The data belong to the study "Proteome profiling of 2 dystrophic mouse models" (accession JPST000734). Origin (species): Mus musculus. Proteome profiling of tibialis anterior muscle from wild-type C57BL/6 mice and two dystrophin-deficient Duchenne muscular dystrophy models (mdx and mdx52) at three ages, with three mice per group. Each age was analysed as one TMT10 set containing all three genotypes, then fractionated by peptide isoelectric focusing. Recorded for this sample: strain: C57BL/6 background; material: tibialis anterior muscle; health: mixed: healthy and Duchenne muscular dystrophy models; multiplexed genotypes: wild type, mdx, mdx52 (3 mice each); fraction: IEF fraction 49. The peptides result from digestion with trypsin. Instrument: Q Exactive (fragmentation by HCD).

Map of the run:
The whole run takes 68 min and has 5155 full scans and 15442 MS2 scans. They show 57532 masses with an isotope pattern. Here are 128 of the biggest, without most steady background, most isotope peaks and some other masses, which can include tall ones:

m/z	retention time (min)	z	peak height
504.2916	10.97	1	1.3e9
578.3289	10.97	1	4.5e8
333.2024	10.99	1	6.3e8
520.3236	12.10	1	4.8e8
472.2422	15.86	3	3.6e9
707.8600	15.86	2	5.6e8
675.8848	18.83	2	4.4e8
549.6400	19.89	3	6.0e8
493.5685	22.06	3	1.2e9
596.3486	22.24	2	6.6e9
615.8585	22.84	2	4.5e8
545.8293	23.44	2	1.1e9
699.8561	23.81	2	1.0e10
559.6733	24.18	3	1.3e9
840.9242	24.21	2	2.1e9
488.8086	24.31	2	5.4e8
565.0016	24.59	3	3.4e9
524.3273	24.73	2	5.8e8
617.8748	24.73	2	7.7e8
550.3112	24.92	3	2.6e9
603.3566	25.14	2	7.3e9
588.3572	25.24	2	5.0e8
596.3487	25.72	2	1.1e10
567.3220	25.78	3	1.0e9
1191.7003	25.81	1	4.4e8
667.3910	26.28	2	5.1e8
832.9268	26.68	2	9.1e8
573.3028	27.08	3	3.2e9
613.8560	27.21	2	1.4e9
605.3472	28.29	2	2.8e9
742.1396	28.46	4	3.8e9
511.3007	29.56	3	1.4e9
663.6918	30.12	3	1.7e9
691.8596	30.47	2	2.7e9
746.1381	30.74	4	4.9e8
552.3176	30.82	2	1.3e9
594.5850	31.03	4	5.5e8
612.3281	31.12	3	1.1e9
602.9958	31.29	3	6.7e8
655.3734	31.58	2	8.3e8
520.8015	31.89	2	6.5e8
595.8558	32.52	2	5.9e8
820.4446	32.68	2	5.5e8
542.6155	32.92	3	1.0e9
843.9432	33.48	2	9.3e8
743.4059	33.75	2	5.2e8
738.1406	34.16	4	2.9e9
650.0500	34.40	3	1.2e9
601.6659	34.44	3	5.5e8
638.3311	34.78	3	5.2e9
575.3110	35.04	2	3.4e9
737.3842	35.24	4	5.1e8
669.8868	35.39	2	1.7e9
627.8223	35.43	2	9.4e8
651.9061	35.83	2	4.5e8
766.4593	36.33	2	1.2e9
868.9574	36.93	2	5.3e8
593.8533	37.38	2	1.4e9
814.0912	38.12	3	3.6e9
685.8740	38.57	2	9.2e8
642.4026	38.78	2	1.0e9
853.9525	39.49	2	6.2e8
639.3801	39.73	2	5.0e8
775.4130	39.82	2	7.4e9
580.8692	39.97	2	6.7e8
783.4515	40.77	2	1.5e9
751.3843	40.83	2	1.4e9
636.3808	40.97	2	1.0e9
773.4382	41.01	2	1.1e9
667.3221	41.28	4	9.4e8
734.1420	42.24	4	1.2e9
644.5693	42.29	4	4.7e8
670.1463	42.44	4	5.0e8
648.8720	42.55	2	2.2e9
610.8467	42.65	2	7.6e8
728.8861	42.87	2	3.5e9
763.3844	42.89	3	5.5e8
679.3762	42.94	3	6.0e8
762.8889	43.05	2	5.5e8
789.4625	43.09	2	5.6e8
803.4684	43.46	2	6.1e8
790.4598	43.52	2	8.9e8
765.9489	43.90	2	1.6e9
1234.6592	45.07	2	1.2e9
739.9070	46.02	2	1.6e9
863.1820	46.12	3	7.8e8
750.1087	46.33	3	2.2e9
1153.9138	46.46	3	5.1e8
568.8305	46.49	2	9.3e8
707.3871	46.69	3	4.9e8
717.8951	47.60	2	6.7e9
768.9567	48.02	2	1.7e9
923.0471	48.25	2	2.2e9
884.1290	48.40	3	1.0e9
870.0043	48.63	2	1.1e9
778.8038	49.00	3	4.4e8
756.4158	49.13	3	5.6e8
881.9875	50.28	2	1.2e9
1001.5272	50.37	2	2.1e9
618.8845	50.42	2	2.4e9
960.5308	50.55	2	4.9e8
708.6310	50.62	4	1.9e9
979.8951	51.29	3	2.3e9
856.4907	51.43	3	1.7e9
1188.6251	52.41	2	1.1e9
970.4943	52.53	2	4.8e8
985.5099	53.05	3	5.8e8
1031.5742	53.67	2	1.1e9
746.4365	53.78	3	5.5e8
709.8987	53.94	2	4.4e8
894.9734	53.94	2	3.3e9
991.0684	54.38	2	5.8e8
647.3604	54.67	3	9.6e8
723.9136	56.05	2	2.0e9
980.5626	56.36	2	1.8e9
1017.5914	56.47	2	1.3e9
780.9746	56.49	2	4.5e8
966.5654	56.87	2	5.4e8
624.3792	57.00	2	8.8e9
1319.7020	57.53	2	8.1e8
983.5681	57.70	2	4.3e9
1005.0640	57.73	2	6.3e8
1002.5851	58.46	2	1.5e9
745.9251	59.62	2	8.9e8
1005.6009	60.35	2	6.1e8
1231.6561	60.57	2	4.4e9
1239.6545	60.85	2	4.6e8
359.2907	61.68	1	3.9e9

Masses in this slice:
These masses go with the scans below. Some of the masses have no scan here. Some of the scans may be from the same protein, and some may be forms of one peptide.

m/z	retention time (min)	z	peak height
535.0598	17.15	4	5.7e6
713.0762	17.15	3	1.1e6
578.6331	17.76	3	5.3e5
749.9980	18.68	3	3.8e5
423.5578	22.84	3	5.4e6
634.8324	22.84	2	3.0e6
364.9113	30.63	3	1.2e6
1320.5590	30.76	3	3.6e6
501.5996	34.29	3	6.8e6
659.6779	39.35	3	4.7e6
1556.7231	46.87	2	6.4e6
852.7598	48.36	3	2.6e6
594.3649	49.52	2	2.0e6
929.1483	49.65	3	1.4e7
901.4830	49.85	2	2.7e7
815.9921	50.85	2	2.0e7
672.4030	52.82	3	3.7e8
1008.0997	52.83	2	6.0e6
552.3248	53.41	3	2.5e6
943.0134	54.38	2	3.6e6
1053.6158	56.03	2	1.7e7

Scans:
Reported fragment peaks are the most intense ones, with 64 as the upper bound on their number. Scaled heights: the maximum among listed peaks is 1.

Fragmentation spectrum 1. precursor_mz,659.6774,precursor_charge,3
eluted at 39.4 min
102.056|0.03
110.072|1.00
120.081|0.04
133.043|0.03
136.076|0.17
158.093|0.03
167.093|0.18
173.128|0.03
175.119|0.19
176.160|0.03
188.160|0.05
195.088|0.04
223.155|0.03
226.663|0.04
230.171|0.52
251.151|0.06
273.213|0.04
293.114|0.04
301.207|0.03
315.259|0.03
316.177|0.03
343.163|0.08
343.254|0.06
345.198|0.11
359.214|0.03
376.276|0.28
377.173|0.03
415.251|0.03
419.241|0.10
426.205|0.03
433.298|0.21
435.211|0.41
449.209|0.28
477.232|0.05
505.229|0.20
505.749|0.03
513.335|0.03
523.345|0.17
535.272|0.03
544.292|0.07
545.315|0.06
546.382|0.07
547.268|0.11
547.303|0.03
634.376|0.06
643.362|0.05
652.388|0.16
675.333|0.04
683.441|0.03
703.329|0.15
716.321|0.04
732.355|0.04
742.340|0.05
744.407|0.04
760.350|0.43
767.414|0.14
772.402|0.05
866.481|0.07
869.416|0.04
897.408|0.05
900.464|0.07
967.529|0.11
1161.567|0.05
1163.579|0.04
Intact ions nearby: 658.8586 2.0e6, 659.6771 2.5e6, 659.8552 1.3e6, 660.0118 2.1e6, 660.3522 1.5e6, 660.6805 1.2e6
Fragment matches:
102.056 → Imm-E
110.072 → Imm-H
120.081 → Imm-F
133.043 → Imm-C(cam)
167.093 → internal-GH-CO
195.088 → internal-GH
223.155 → internal-HL-CO
230.171 → cleaved tag
251.151 → internal-HL
345.198 → b1+
376.276 → y1+
449.209 → b6++
477.232 → a2+
505.229 → b2+
505.749 → b7++
523.345 → y2+
547.268 → b8-H2O++
634.376 → y3-H2O+
652.388 → y3+
675.333 → a4+
703.329 → b4+
732.355 → a5+
742.340 → b5-H2O+
760.350 → b5+
767.414 → y4+
866.481 → y5+
869.416 → a6+
897.408 → b6+
967.529 → y6+
Best hit: [TMT6plex]-DC[Carbamidomethyl]PTGHLTVDEFK[TMT6plex] 0.99
From: Hippocalcin-like protein 1 (Hpcal1, P62748)

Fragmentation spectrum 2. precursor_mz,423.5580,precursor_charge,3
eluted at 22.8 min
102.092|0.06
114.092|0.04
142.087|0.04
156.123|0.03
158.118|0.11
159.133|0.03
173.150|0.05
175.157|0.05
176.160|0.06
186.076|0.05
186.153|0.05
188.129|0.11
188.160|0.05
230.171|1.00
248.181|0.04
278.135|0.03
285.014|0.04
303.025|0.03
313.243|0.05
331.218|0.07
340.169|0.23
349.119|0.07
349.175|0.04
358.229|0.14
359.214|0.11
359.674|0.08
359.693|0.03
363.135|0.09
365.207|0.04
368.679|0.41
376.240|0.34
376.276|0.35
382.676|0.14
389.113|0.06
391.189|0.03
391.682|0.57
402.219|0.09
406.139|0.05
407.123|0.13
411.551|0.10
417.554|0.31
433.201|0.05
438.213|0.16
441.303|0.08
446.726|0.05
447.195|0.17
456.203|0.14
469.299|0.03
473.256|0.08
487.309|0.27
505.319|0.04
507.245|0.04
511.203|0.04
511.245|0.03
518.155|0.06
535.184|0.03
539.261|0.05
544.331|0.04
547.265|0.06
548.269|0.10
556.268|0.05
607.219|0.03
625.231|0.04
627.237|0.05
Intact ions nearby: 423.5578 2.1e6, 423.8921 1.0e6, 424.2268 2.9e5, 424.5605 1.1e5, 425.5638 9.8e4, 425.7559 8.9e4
Fragment matches:
230.171 → cleaved tag
331.218 → a1+
340.169 → y4-H2O++
349.175 → y4++
359.214 → b1+
376.276 → y1+
417.554 → precursor-H2O+++
446.726 → y6-H2O++
473.256 → b2+
544.331 → a3+
Best hit: [TMT6plex]-ENVPGEK[TMT6plex] plus a calcium ion in place of two protons (+37.947 Da), site not determined 0.90
From: SH3 domain-binding glutamic acid-rich protein (Sh3bgr, Q9WUZ7)

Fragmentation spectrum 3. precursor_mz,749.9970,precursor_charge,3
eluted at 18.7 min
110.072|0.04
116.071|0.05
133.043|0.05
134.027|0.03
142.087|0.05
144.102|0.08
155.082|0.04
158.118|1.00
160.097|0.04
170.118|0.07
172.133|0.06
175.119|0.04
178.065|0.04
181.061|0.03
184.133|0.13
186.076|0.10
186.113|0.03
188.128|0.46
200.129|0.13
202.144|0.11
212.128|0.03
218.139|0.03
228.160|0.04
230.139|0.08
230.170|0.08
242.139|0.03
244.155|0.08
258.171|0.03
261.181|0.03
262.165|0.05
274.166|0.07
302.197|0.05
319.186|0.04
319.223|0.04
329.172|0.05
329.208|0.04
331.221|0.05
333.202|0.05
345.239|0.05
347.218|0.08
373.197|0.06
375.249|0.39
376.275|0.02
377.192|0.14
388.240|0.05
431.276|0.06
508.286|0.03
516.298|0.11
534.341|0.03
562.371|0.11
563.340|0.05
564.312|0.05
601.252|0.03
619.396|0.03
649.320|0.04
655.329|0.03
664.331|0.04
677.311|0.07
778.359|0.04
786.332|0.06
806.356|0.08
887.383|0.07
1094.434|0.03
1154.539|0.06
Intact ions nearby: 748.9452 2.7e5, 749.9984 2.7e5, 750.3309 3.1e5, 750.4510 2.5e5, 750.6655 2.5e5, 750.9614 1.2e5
Fragment matches:
110.072 → Imm-H
133.043 → Imm-C(cam)
175.119 → y1+
230.170 → cleaved tag
331.221 → b1+
388.240 → b2+
601.252 → y4+
649.320 → a4+
677.311 → b4+
778.359 → a5+
786.332 → y6+
806.356 → b5+
887.383 → y7+
1154.539 → y10+
Best hit: [TMT6plex]-TGQ[Deamidated]C[Carbamidomethyl]EC[Carbamidomethyl]QPGITGQHC[Carbamidomethyl]ER 0.85
From: Laminin subunit gamma-1 (Lamc1, P02468)

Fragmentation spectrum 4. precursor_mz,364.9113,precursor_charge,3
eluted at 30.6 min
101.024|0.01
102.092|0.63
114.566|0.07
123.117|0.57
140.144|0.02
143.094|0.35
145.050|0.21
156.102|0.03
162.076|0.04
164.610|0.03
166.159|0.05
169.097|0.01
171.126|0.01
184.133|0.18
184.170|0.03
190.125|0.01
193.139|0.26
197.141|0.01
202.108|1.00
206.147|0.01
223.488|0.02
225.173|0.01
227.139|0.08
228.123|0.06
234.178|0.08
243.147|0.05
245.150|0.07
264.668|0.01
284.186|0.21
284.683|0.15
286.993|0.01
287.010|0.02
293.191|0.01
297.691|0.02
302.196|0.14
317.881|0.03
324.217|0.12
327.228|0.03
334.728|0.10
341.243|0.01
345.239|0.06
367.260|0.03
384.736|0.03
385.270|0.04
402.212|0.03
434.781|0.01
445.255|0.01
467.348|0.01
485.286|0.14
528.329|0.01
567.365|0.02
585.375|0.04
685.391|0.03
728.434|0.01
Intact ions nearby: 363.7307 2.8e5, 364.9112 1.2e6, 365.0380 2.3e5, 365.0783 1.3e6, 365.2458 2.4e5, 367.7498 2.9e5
Fragment matches: none
Best hit: no confident match

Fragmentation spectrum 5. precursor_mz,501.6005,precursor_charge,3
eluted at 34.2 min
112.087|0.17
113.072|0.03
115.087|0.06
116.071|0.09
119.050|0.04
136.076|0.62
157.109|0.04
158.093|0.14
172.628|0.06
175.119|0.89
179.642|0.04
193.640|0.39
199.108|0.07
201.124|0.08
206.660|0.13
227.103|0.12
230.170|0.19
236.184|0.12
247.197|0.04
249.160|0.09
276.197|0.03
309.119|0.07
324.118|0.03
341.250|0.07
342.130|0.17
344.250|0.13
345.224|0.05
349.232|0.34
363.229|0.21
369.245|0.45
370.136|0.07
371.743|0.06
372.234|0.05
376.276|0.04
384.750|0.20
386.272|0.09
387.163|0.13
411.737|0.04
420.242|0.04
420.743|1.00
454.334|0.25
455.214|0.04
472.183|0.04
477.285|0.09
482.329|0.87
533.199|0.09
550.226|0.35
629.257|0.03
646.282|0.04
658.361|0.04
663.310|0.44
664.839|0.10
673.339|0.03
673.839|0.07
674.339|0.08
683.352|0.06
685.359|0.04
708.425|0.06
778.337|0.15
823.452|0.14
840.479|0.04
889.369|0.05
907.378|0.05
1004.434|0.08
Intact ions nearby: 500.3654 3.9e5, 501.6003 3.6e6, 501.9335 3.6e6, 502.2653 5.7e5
Fragment matches:
112.087 → Imm-R-NH3
136.076 → Imm-Y
157.109 → y1-H2O+
158.093 → y1-NH3+
175.119 → y1+
193.640 → b1++
199.108 → internal-PE-CO
227.103 → internal-PE
230.170 → cleaved tag
324.118 → internal-PED-H2O
342.130 → internal-PED
363.229 → b4++
370.136 → y3-NH3+
386.272 → b1+
387.163 → y3+
411.737 → b5-H2O++
420.743 → b5++
455.214 → internal-LPED
477.285 → b6++
482.329 → b2-NH3+
533.199 → y4-NH3+
550.226 → y4+
646.282 → y5-NH3+
663.310 → y5+
664.839 → b9++
708.425 → b4-NH3+
778.337 → y6+
823.452 → b5-NH3+
840.479 → b5+
889.369 → y7-H2O+
907.378 → y7+
1004.434 → y8+
Best hit: [TMT6plex]-RLPEDLYN[Ammonia-loss]DR 0.75
From: Cytochrome b-c1 complex subunit 7 (Uqcrb, Q9D855), if the peptide is right

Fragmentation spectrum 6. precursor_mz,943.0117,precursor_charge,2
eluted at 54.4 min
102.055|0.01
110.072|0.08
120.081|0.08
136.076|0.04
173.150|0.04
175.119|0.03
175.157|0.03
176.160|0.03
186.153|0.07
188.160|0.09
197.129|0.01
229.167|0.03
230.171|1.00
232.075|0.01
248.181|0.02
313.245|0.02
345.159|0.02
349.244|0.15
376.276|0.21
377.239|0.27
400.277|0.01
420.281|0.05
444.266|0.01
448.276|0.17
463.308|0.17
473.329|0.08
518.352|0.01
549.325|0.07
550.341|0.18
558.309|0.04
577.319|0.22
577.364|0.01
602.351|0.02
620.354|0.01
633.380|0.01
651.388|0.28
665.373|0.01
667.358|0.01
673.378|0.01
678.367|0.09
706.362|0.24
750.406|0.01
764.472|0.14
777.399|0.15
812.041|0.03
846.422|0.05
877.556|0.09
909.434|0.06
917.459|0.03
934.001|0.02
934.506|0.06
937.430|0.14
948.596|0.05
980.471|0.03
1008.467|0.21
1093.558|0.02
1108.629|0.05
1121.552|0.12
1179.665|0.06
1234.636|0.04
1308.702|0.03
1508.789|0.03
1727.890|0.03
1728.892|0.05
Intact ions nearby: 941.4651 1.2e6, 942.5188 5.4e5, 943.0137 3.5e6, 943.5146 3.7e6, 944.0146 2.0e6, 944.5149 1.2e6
Fragment matches:
102.055 → Imm-E
120.081 → Imm-F
230.171 → cleaved tag
232.075 → internal-AC[Carbamidomethyl]
345.159 → internal-C[Carbamidomethyl]AL
349.244 → a1+
376.276 → y1+
377.239 → b1+
420.281 → a2+
448.276 → b2+
463.308 → y2+
549.325 → a3+
550.341 → y3+
577.319 → b3+
633.380 → y4-H2O+
651.388 → y4+
678.367 → a4+
706.362 → b4+
764.472 → y5+
777.399 → b5+
877.556 → y6+
909.434 → a6+
934.001 → precursor-H2O++
934.506 → precursor-NH3++
937.430 → b6+
948.596 → y7+
980.471 → a7+
1008.467 → b7+
1093.558 → a8+
1108.629 → y8+
1121.552 → b8+
1179.665 → y9+
1234.636 → b9+
1308.702 → y10+
1508.789 → y12+
Best hit: [TMT6plex]-FAEEAC[Carbamidomethyl]ALLTSSK[TMT6plex] 0.99
From: von Willebrand factor (Vwf, Q8CIZ8)

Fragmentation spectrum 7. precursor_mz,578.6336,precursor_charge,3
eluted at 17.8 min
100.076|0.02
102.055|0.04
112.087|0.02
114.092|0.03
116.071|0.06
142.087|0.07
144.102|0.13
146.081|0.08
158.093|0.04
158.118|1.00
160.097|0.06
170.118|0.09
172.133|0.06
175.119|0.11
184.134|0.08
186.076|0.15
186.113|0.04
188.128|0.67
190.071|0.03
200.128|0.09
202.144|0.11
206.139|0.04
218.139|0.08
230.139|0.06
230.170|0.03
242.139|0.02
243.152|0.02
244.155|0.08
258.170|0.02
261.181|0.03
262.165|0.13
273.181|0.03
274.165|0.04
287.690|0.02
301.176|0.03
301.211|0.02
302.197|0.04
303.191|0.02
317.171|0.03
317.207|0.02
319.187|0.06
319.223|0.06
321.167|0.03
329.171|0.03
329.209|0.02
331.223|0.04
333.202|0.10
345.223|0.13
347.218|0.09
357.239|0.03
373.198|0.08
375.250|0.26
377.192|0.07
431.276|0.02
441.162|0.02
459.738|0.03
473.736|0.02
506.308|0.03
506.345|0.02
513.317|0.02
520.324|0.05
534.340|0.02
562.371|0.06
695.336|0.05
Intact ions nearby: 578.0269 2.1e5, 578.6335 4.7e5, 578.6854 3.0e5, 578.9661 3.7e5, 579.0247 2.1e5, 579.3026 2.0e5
Fragment matches: none
Best hit: not identified

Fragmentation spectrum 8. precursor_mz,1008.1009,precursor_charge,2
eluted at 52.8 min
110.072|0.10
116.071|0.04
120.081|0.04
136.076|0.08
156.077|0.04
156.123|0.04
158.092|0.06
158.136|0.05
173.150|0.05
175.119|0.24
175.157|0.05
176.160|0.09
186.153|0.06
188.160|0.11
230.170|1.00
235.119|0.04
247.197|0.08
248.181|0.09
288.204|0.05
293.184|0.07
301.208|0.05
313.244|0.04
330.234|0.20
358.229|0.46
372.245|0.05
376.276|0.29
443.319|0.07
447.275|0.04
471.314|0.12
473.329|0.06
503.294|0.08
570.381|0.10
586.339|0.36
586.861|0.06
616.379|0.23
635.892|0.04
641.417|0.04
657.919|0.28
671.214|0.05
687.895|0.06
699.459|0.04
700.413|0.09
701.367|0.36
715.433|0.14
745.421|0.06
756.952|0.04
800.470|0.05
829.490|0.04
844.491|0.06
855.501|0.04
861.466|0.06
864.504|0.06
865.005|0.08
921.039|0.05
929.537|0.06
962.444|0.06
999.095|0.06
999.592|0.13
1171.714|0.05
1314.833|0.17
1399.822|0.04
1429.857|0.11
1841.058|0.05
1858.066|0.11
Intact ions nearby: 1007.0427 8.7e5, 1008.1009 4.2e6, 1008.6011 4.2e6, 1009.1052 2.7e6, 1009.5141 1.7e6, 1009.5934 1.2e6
Fragment matches:
158.092 → y1-NH3+
175.119 → y1+
230.170 → cleaved tag
288.204 → y2+
330.234 → a1+
358.229 → b1+
443.319 → a2+
471.314 → b2+
503.294 → y4+
586.339 → b3+
616.379 → y5+
635.892 → b7++
657.919 → y9++
699.459 → internal-LK[TMT6plex]VE
700.413 → b8++
701.367 → b4+
715.433 → y10++
745.421 → y6+
756.952 → b9++
800.470 → b10++
829.490 → y12++
844.491 → y7+
855.501 → b11-H2O++
864.504 → b11++
865.005 → b11++ 13C
921.039 → b12++
999.095 → precursor-H2O++
999.592 → precursor-NH3++
1171.714 → b6+
1314.833 → y9+
1399.822 → b8+
1429.857 → y10+
Best hit: [TMT6plex]-QLDDLK[TMT6plex]VELSQLR 0.99
From: Large ribosomal subunit protein uL29 (Rpl35, Q6ZWV7)

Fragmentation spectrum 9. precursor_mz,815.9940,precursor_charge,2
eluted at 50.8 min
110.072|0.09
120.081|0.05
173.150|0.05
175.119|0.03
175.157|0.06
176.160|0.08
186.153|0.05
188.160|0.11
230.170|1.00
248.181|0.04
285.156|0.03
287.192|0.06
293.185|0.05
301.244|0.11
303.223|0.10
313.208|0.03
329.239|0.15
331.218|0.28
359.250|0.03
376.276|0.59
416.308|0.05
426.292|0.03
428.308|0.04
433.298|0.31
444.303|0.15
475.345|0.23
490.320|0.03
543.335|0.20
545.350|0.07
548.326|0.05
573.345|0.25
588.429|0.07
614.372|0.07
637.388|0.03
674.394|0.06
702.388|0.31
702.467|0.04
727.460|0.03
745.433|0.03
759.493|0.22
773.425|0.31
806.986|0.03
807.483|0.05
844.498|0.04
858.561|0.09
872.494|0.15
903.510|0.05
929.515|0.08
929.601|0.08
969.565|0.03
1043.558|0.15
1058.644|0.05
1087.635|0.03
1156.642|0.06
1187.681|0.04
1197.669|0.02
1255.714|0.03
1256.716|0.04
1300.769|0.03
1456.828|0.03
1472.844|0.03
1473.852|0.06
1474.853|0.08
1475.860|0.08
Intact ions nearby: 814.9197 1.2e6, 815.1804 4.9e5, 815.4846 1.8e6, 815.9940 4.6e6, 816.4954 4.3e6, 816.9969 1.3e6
Fragment matches:
230.170 → cleaved tag
285.156 → internal-GNI
303.223 → a1+
331.218 → b1+
359.250 → y1-NH3+
376.276 → y1+
416.308 → a2+
426.292 → b2-H2O+
444.303 → b2+
475.345 → y2+
545.350 → a3+
573.345 → b3+
588.429 → y3+
674.394 → a4+
702.388 → b4+
702.467 → y4+
745.433 → a5+
759.493 → y5+
773.425 → b5+
806.986 → precursor-H2O++
807.483 → precursor-NH3++
844.498 → a6+
858.561 → y6+
872.494 → b6+
929.515 → b7+
929.601 → y7+
1043.558 → b8+
1058.644 → y8+
1156.642 → b9+
1187.681 → y9+
1255.714 → b10+
1256.716 → b10+ 13C
1300.769 → y10+
Best hit: [TMT6plex]-TLEEAVGNIVK[TMT6plex] 0.99
From: Coatomer subunit gamma-1 (Copg1, Q9QZE5)

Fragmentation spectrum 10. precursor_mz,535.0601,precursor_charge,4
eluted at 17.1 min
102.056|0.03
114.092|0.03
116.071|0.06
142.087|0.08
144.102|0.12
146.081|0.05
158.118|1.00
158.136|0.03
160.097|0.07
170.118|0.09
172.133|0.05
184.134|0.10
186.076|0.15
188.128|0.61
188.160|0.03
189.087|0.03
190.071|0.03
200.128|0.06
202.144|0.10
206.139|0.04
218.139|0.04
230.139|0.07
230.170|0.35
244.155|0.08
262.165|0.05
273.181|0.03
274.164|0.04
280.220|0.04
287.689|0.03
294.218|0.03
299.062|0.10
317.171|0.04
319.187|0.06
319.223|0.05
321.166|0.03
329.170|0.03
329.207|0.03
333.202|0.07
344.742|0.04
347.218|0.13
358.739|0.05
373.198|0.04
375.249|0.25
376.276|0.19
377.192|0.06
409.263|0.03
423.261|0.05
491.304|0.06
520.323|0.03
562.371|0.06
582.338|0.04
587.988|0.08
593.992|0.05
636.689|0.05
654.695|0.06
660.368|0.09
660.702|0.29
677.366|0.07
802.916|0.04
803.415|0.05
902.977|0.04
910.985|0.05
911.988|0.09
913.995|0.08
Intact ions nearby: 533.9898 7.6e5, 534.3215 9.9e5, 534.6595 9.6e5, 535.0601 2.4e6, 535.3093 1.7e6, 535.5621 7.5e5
Fragment matches:
102.056 → Imm-E
230.170 → cleaved tag
294.218 → b1++
358.739 → b2++
376.276 → y1+
423.261 → b3++
491.304 → y2+
582.338 → y6++
587.988 → b9+++
677.366 → y4+
Best hit: [TMT6plex]-K[TMT6plex]EEEK[TMT6plex]EGEDK[TMT6plex] 0.90
From: Protein phosphatase 1 regulatory subunit 12A (Ppp1r12a, Q9DBR7)

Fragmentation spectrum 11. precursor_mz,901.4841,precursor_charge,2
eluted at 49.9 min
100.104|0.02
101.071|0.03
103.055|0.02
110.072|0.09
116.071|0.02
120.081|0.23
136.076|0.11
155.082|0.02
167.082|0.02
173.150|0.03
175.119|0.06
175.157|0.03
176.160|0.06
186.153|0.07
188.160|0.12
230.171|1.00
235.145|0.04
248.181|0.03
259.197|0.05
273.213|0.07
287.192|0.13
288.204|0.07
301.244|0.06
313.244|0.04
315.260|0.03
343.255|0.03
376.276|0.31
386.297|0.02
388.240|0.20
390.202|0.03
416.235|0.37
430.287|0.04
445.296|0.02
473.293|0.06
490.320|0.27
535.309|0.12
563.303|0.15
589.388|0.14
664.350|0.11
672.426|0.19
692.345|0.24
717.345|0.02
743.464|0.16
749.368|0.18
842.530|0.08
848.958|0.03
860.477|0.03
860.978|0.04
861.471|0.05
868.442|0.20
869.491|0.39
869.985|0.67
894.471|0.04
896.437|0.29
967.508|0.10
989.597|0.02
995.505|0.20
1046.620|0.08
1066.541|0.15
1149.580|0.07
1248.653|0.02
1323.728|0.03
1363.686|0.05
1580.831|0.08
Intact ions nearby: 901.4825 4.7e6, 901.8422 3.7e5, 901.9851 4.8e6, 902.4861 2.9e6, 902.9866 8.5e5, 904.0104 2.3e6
Fragment matches:
120.081 → Imm-F
230.171 → cleaved tag
259.197 → a1+
287.192 → b1+
376.276 → y1+
388.240 → a2+
416.235 → b2+
473.293 → y2-NH3+
490.320 → y2+
535.309 → a3+
563.303 → b3+
589.388 → y3+
664.350 → a4+
672.426 → y4-CH4SO+
692.345 → b4+
743.464 → y5-CH4SO+
749.368 → b5+
842.530 → y6-CH4SO+
868.442 → a6+
896.437 → b6+
967.508 → a7+
989.597 → y7-CH4SO+
995.505 → b7+
1046.620 → y8-CH4SO+
1066.541 → b8+
1149.580 → b9-CH4SO+
1248.653 → b10-CH4SO+
Best hit: [TMT6plex]-GEFEGFVAM[Oxidation]VNK[TMT6plex] 0.99
From: Dipeptidyl peptidase 3 (Dpp3, Q99KK7)

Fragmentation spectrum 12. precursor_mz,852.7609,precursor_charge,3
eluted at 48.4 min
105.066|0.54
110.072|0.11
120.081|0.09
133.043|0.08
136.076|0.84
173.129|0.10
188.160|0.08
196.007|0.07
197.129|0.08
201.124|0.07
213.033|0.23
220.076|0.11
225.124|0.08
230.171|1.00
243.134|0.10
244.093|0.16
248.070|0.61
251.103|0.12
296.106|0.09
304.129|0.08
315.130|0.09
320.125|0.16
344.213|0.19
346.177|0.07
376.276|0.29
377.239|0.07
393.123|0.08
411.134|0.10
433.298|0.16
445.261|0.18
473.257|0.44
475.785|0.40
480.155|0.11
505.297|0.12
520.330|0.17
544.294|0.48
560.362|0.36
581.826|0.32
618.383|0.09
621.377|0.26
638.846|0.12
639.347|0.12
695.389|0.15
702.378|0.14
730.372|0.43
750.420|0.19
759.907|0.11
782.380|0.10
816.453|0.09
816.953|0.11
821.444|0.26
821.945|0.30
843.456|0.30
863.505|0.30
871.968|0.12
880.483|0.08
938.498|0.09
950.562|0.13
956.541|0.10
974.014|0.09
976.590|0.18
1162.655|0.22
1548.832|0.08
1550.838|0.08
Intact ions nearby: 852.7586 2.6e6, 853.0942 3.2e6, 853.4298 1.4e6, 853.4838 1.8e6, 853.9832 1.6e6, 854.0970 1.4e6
Fragment matches:
120.081 → Imm-F
133.043 → Imm-C(cam)
136.076 → Imm-Y
220.076 → a2+
230.171 → cleaved tag
248.070 → b2+
315.130 → internal-ADQ
376.276 → y1+
393.123 → b3-H2O+
411.134 → b3+
475.785 → y6++
480.155 → b4-H2O+
560.362 → y3+
581.826 → y8++
638.846 → y9++
639.347 → y9++ 13C
695.389 → y10++
759.907 → y11++
816.453 → y12++
816.953 → y12++ 13C
871.968 → y13-NH3++
880.483 → y13++
950.562 → y6+
Best hit: SC[Carbamidomethyl]YSLADQLELNPDFSRPSK[TMT6plex] 0.99
From: Glycogen debranching enzyme (Agl, F8VPN4)

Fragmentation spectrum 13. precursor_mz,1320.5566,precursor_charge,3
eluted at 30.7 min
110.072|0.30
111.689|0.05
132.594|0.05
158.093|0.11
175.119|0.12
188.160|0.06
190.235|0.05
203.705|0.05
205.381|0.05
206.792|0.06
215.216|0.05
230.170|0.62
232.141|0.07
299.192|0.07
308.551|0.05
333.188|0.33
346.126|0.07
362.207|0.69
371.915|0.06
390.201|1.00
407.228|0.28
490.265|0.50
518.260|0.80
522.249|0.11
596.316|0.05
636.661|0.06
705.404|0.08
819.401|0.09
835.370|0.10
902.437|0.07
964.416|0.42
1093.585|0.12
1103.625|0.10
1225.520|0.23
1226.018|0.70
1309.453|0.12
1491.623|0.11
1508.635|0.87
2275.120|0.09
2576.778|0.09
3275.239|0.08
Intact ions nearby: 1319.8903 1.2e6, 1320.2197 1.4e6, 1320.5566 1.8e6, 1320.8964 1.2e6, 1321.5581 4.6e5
Fragment matches:
110.072 → Imm-H
158.093 → y1-NH3+
175.119 → y1+
230.170 → cleaved tag
232.141 → y2+
333.188 → y3+
346.126 → internal-TDE
362.207 → a1+
390.201 → b1+
490.265 → a2+
518.260 → b2+
522.249 → b7++
819.401 → b5+
835.370 → y7+
964.416 → y8+
1225.520 → b19++
1226.018 → b19++ 13C
1508.635 → y14+
Best hit: [TMT6plex]-C[Carbamidomethyl]QPGFHSLTEAGC[Carbamidomethyl]RPC[Carbamidomethyl]SC[Carbamidomethyl]DPSGSTDEC[Carbamidomethyl]NVETGR at M+2 0.90
From: a variant or close relative of Laminin subunit gamma-1 (Lamc1, P02468)

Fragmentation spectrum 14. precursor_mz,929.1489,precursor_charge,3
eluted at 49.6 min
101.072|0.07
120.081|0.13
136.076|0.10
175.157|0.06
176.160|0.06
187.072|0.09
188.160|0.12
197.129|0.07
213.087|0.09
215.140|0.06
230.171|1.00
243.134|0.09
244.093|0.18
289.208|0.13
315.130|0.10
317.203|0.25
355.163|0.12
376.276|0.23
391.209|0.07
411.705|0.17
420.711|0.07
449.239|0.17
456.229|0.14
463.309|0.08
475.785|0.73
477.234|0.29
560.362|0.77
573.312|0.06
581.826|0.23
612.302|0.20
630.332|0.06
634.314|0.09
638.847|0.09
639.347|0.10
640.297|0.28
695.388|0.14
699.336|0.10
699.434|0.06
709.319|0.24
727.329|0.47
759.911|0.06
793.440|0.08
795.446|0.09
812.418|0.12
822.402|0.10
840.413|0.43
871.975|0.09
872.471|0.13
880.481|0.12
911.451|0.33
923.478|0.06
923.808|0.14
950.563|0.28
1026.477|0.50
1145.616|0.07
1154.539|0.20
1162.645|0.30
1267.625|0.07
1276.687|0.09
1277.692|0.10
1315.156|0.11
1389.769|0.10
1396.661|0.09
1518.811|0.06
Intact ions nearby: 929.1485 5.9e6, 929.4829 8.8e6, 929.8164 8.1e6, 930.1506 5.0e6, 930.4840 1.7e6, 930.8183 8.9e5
Against scan 12, the neutral mass is about 229.16 Da heavier. Shared peaks include that scan's y3+, y6+, y6++, y8++, y9++, y10++, y11++ and y13++. Moved by the same mass: scan 12's b2+ to 477.234, b3+ to 640.297.
Fragment matches:
101.072 → Imm-Q
120.081 → Imm-F
136.076 → Imm-Y
187.072 → internal-AD
213.087 → internal-PD
215.140 → internal-LE-CO
230.171 → cleaved tag
243.134 → internal-LE
244.093 → internal-DQ
289.208 → a1+
315.130 → internal-ADQ
317.203 → b1+
376.276 → y1+
391.209 → internal-FSR
449.239 → a2+
463.309 → y2+
475.785 → y6++
477.234 → b2+
560.362 → y3+
573.312 → y8-NH3++
581.826 → y8++
612.302 → a3+
630.332 → y9-NH3++
638.847 → y9++
639.347 → y9++ 13C
640.297 → b3+
695.388 → y10++
699.336 → a4+
699.434 → y4-NH3+
709.319 → b4-H2O+
727.329 → b4+
759.911 → y11++
812.418 → a5+
822.402 → b5-H2O+
840.413 → b5+
871.975 → y13-NH3++
872.471 → y13-NH3++ 13C
880.481 → y13++
911.451 → b6+
923.478 → precursor-NH3+++
923.808 → precursor-NH3+++ 13C
950.563 → y6+
1026.477 → b7+
1145.616 → y8-NH3+
1154.539 → b8+
1162.645 → y8+
1267.625 → b9+
1276.687 → y9+
1277.692 → y9+ 13C
1389.769 → y10+
1396.661 → b10+
1518.811 → y11+
Best hit: [TMT6plex]-SC[Carbamidomethyl]YSLADQLELNPDFSRPSK[TMT6plex] 0.99
From: Glycogen debranching enzyme (Agl, F8VPN4)

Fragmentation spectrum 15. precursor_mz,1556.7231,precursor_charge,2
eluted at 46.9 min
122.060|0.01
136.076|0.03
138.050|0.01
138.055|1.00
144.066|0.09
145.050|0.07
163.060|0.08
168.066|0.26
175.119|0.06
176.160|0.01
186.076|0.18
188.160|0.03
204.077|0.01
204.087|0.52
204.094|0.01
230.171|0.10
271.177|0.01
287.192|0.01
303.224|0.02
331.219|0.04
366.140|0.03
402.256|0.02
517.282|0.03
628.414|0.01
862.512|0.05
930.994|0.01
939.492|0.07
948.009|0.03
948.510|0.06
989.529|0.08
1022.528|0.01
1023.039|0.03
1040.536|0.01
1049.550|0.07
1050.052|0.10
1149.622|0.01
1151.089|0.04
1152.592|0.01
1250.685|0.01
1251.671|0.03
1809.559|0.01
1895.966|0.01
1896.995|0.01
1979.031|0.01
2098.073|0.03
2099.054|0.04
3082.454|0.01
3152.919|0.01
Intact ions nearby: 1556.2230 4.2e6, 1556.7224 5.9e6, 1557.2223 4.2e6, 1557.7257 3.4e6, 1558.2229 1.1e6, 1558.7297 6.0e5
Fragment matches:
136.076 → Imm-Y
138.055 → ox HexNAc fragment
144.066 → ox HexNAc fragment
168.066 → ox HexNAc-2H2O
175.119 → y1+
186.076 → ox HexNAc-H2O
204.087 → ox HexNAc
230.171 → cleaved tag
271.177 → y2-NH3+
303.224 → a1+
331.219 → b1+
366.140 → ox HexHexNAc
402.256 → b2+
628.414 → y5+
862.512 → y7+
948.009 → Y0++
948.510 → Y0++ 13C
1049.550 → Y1++
1050.052 → Y1++ 13C
1149.622 → y10+
1151.089 → Y2++
1250.685 → y11+
2098.073 → Y1+
Best hit: [TMT6plex]-TAN[Glycan:HexNAc2Hex5]ETSAEAYNLLLR at M+1 0.90
From: Laminin subunit gamma-1 (Lamc1, P02468)

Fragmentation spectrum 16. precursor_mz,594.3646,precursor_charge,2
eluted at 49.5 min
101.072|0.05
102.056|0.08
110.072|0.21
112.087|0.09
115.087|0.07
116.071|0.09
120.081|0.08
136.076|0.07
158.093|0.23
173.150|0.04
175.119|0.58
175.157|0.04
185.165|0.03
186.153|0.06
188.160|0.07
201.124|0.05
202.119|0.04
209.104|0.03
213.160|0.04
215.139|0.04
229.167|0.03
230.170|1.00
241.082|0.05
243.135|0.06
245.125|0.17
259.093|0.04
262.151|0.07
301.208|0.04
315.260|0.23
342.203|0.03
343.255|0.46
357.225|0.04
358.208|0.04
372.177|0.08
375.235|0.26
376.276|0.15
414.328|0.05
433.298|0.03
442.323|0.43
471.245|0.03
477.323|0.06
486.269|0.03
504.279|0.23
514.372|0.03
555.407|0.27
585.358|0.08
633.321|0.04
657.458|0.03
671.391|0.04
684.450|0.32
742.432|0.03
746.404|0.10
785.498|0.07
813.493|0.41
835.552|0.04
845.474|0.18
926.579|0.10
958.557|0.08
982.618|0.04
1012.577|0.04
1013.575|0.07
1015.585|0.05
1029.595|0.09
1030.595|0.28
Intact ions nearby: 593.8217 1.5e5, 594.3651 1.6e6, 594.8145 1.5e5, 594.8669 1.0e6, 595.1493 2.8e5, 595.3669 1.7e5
Fragment matches:
102.056 → Imm-E
112.087 → Imm-R-NH3
158.093 → y1-NH3+
175.119 → y1+
185.165 → internal-VL-CO
201.124 → internal-LS
213.160 → internal-VL
215.139 → internal-LE-CO
230.170 → cleaved tag
241.082 → internal-EE-H2O
243.135 → internal-LE
245.125 → y2-NH3+
259.093 → internal-EE
262.151 → y2+
315.260 → a1+
342.203 → internal-VLE
343.255 → b1+
357.225 → y3-H2O+
358.208 → y3-NH3+
372.177 → internal-LEE
375.235 → y3+
414.328 → a2+
442.323 → b2+
471.245 → internal-VLEE
486.269 → y4-H2O+
504.279 → y4+
555.407 → b3+
585.358 → precursor-H2O++
633.321 → y5+
684.450 → b4+
746.404 → y6+
785.498 → a5+
813.493 → b5+
845.474 → y7+
926.579 → b6+
Best hit: [TMT6plex]-LVLEELSR 0.99
From: Endoribonuclease YbeY (Ybey, Q8CAV0)

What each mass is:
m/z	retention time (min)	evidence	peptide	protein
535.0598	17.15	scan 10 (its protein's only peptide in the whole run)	[TMT6plex]-K[TMT6plex]EEEK[TMT6plex]EGEDK[TMT6plex]	Ppp1r12a (rests on one peptide)
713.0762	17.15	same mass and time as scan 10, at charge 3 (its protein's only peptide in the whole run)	[TMT6plex]-K[TMT6plex]EEEK[TMT6plex]EGEDK[TMT6plex]	Ppp1r12a (rests on one peptide)
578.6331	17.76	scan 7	unassigned	-
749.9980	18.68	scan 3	[TMT6plex]-TGQ[Deamidated]C[Carbamidomethyl]EC[Carbamidomethyl]QPGITGQHC[Carbamidomethyl]ER	Lamc1
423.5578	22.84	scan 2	[TMT6plex]-ENVPGEK[TMT6plex] + a calcium ion in place of two protons (+37.947 Da) (site open)	Sh3bgr
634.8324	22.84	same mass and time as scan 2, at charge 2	[TMT6plex]-ENVPGEK[TMT6plex] and a calcium ion in place of two protons (+37.947 Da), position not fixed by the fragments	Sh3bgr
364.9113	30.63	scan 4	unassigned	-
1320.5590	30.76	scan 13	[TMT6plex]-C[Carbamidomethyl]QPGFHSLTEAGC[Carbamidomethyl]RPC[Carbamidomethyl]SC[Carbamidomethyl]DPSGSTDEC[Carbamidomethyl]NVETGR at M+2	a variant or close relative of Lamc1
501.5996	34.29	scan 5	[TMT6plex]-RLPEDLYN[Ammonia-loss]DR (uncertain)	Uqcrb, if the peptide is right
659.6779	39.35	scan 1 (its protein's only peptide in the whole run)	[TMT6plex]-DC[Carbamidomethyl]PTGHLTVDEFK[TMT6plex]	Hpcal1 (rests on one peptide)
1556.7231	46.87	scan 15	[TMT6plex]-TAN[Glycan:HexNAc2Hex5]ETSAEAYNLLLR at M+1	Lamc1
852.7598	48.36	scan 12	SC[Carbamidomethyl]YSLADQLELNPDFSRPSK[TMT6plex]	Agl
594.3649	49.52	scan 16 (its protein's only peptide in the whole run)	[TMT6plex]-LVLEELSR	Ybey (rests on one peptide)
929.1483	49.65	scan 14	[TMT6plex]-SC[Carbamidomethyl]YSLADQLELNPDFSRPSK[TMT6plex]	Agl
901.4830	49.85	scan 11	[TMT6plex]-GEFEGFVAM[Oxidation]VNK[TMT6plex]	Dpp3
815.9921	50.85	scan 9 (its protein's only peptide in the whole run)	[TMT6plex]-TLEEAVGNIVK[TMT6plex]	Copg1 (rests on one peptide)
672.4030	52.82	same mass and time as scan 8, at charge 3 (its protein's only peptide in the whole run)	[TMT6plex]-QLDDLK[TMT6plex]VELSQLR	Rpl35 (rests on one peptide)
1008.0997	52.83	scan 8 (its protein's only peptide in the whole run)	[TMT6plex]-QLDDLK[TMT6plex]VELSQLR	Rpl35 (rests on one peptide)
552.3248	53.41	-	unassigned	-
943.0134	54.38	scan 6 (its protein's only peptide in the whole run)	[TMT6plex]-FAEEAC[Carbamidomethyl]ALLTSSK[TMT6plex]	Vwf (rests on one peptide)
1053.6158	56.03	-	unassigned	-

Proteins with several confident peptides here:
- Scans 3, 13 and 15: 3 peptides of Laminin subunit gamma-1 (Lamc1, P02468) or of its close relatives.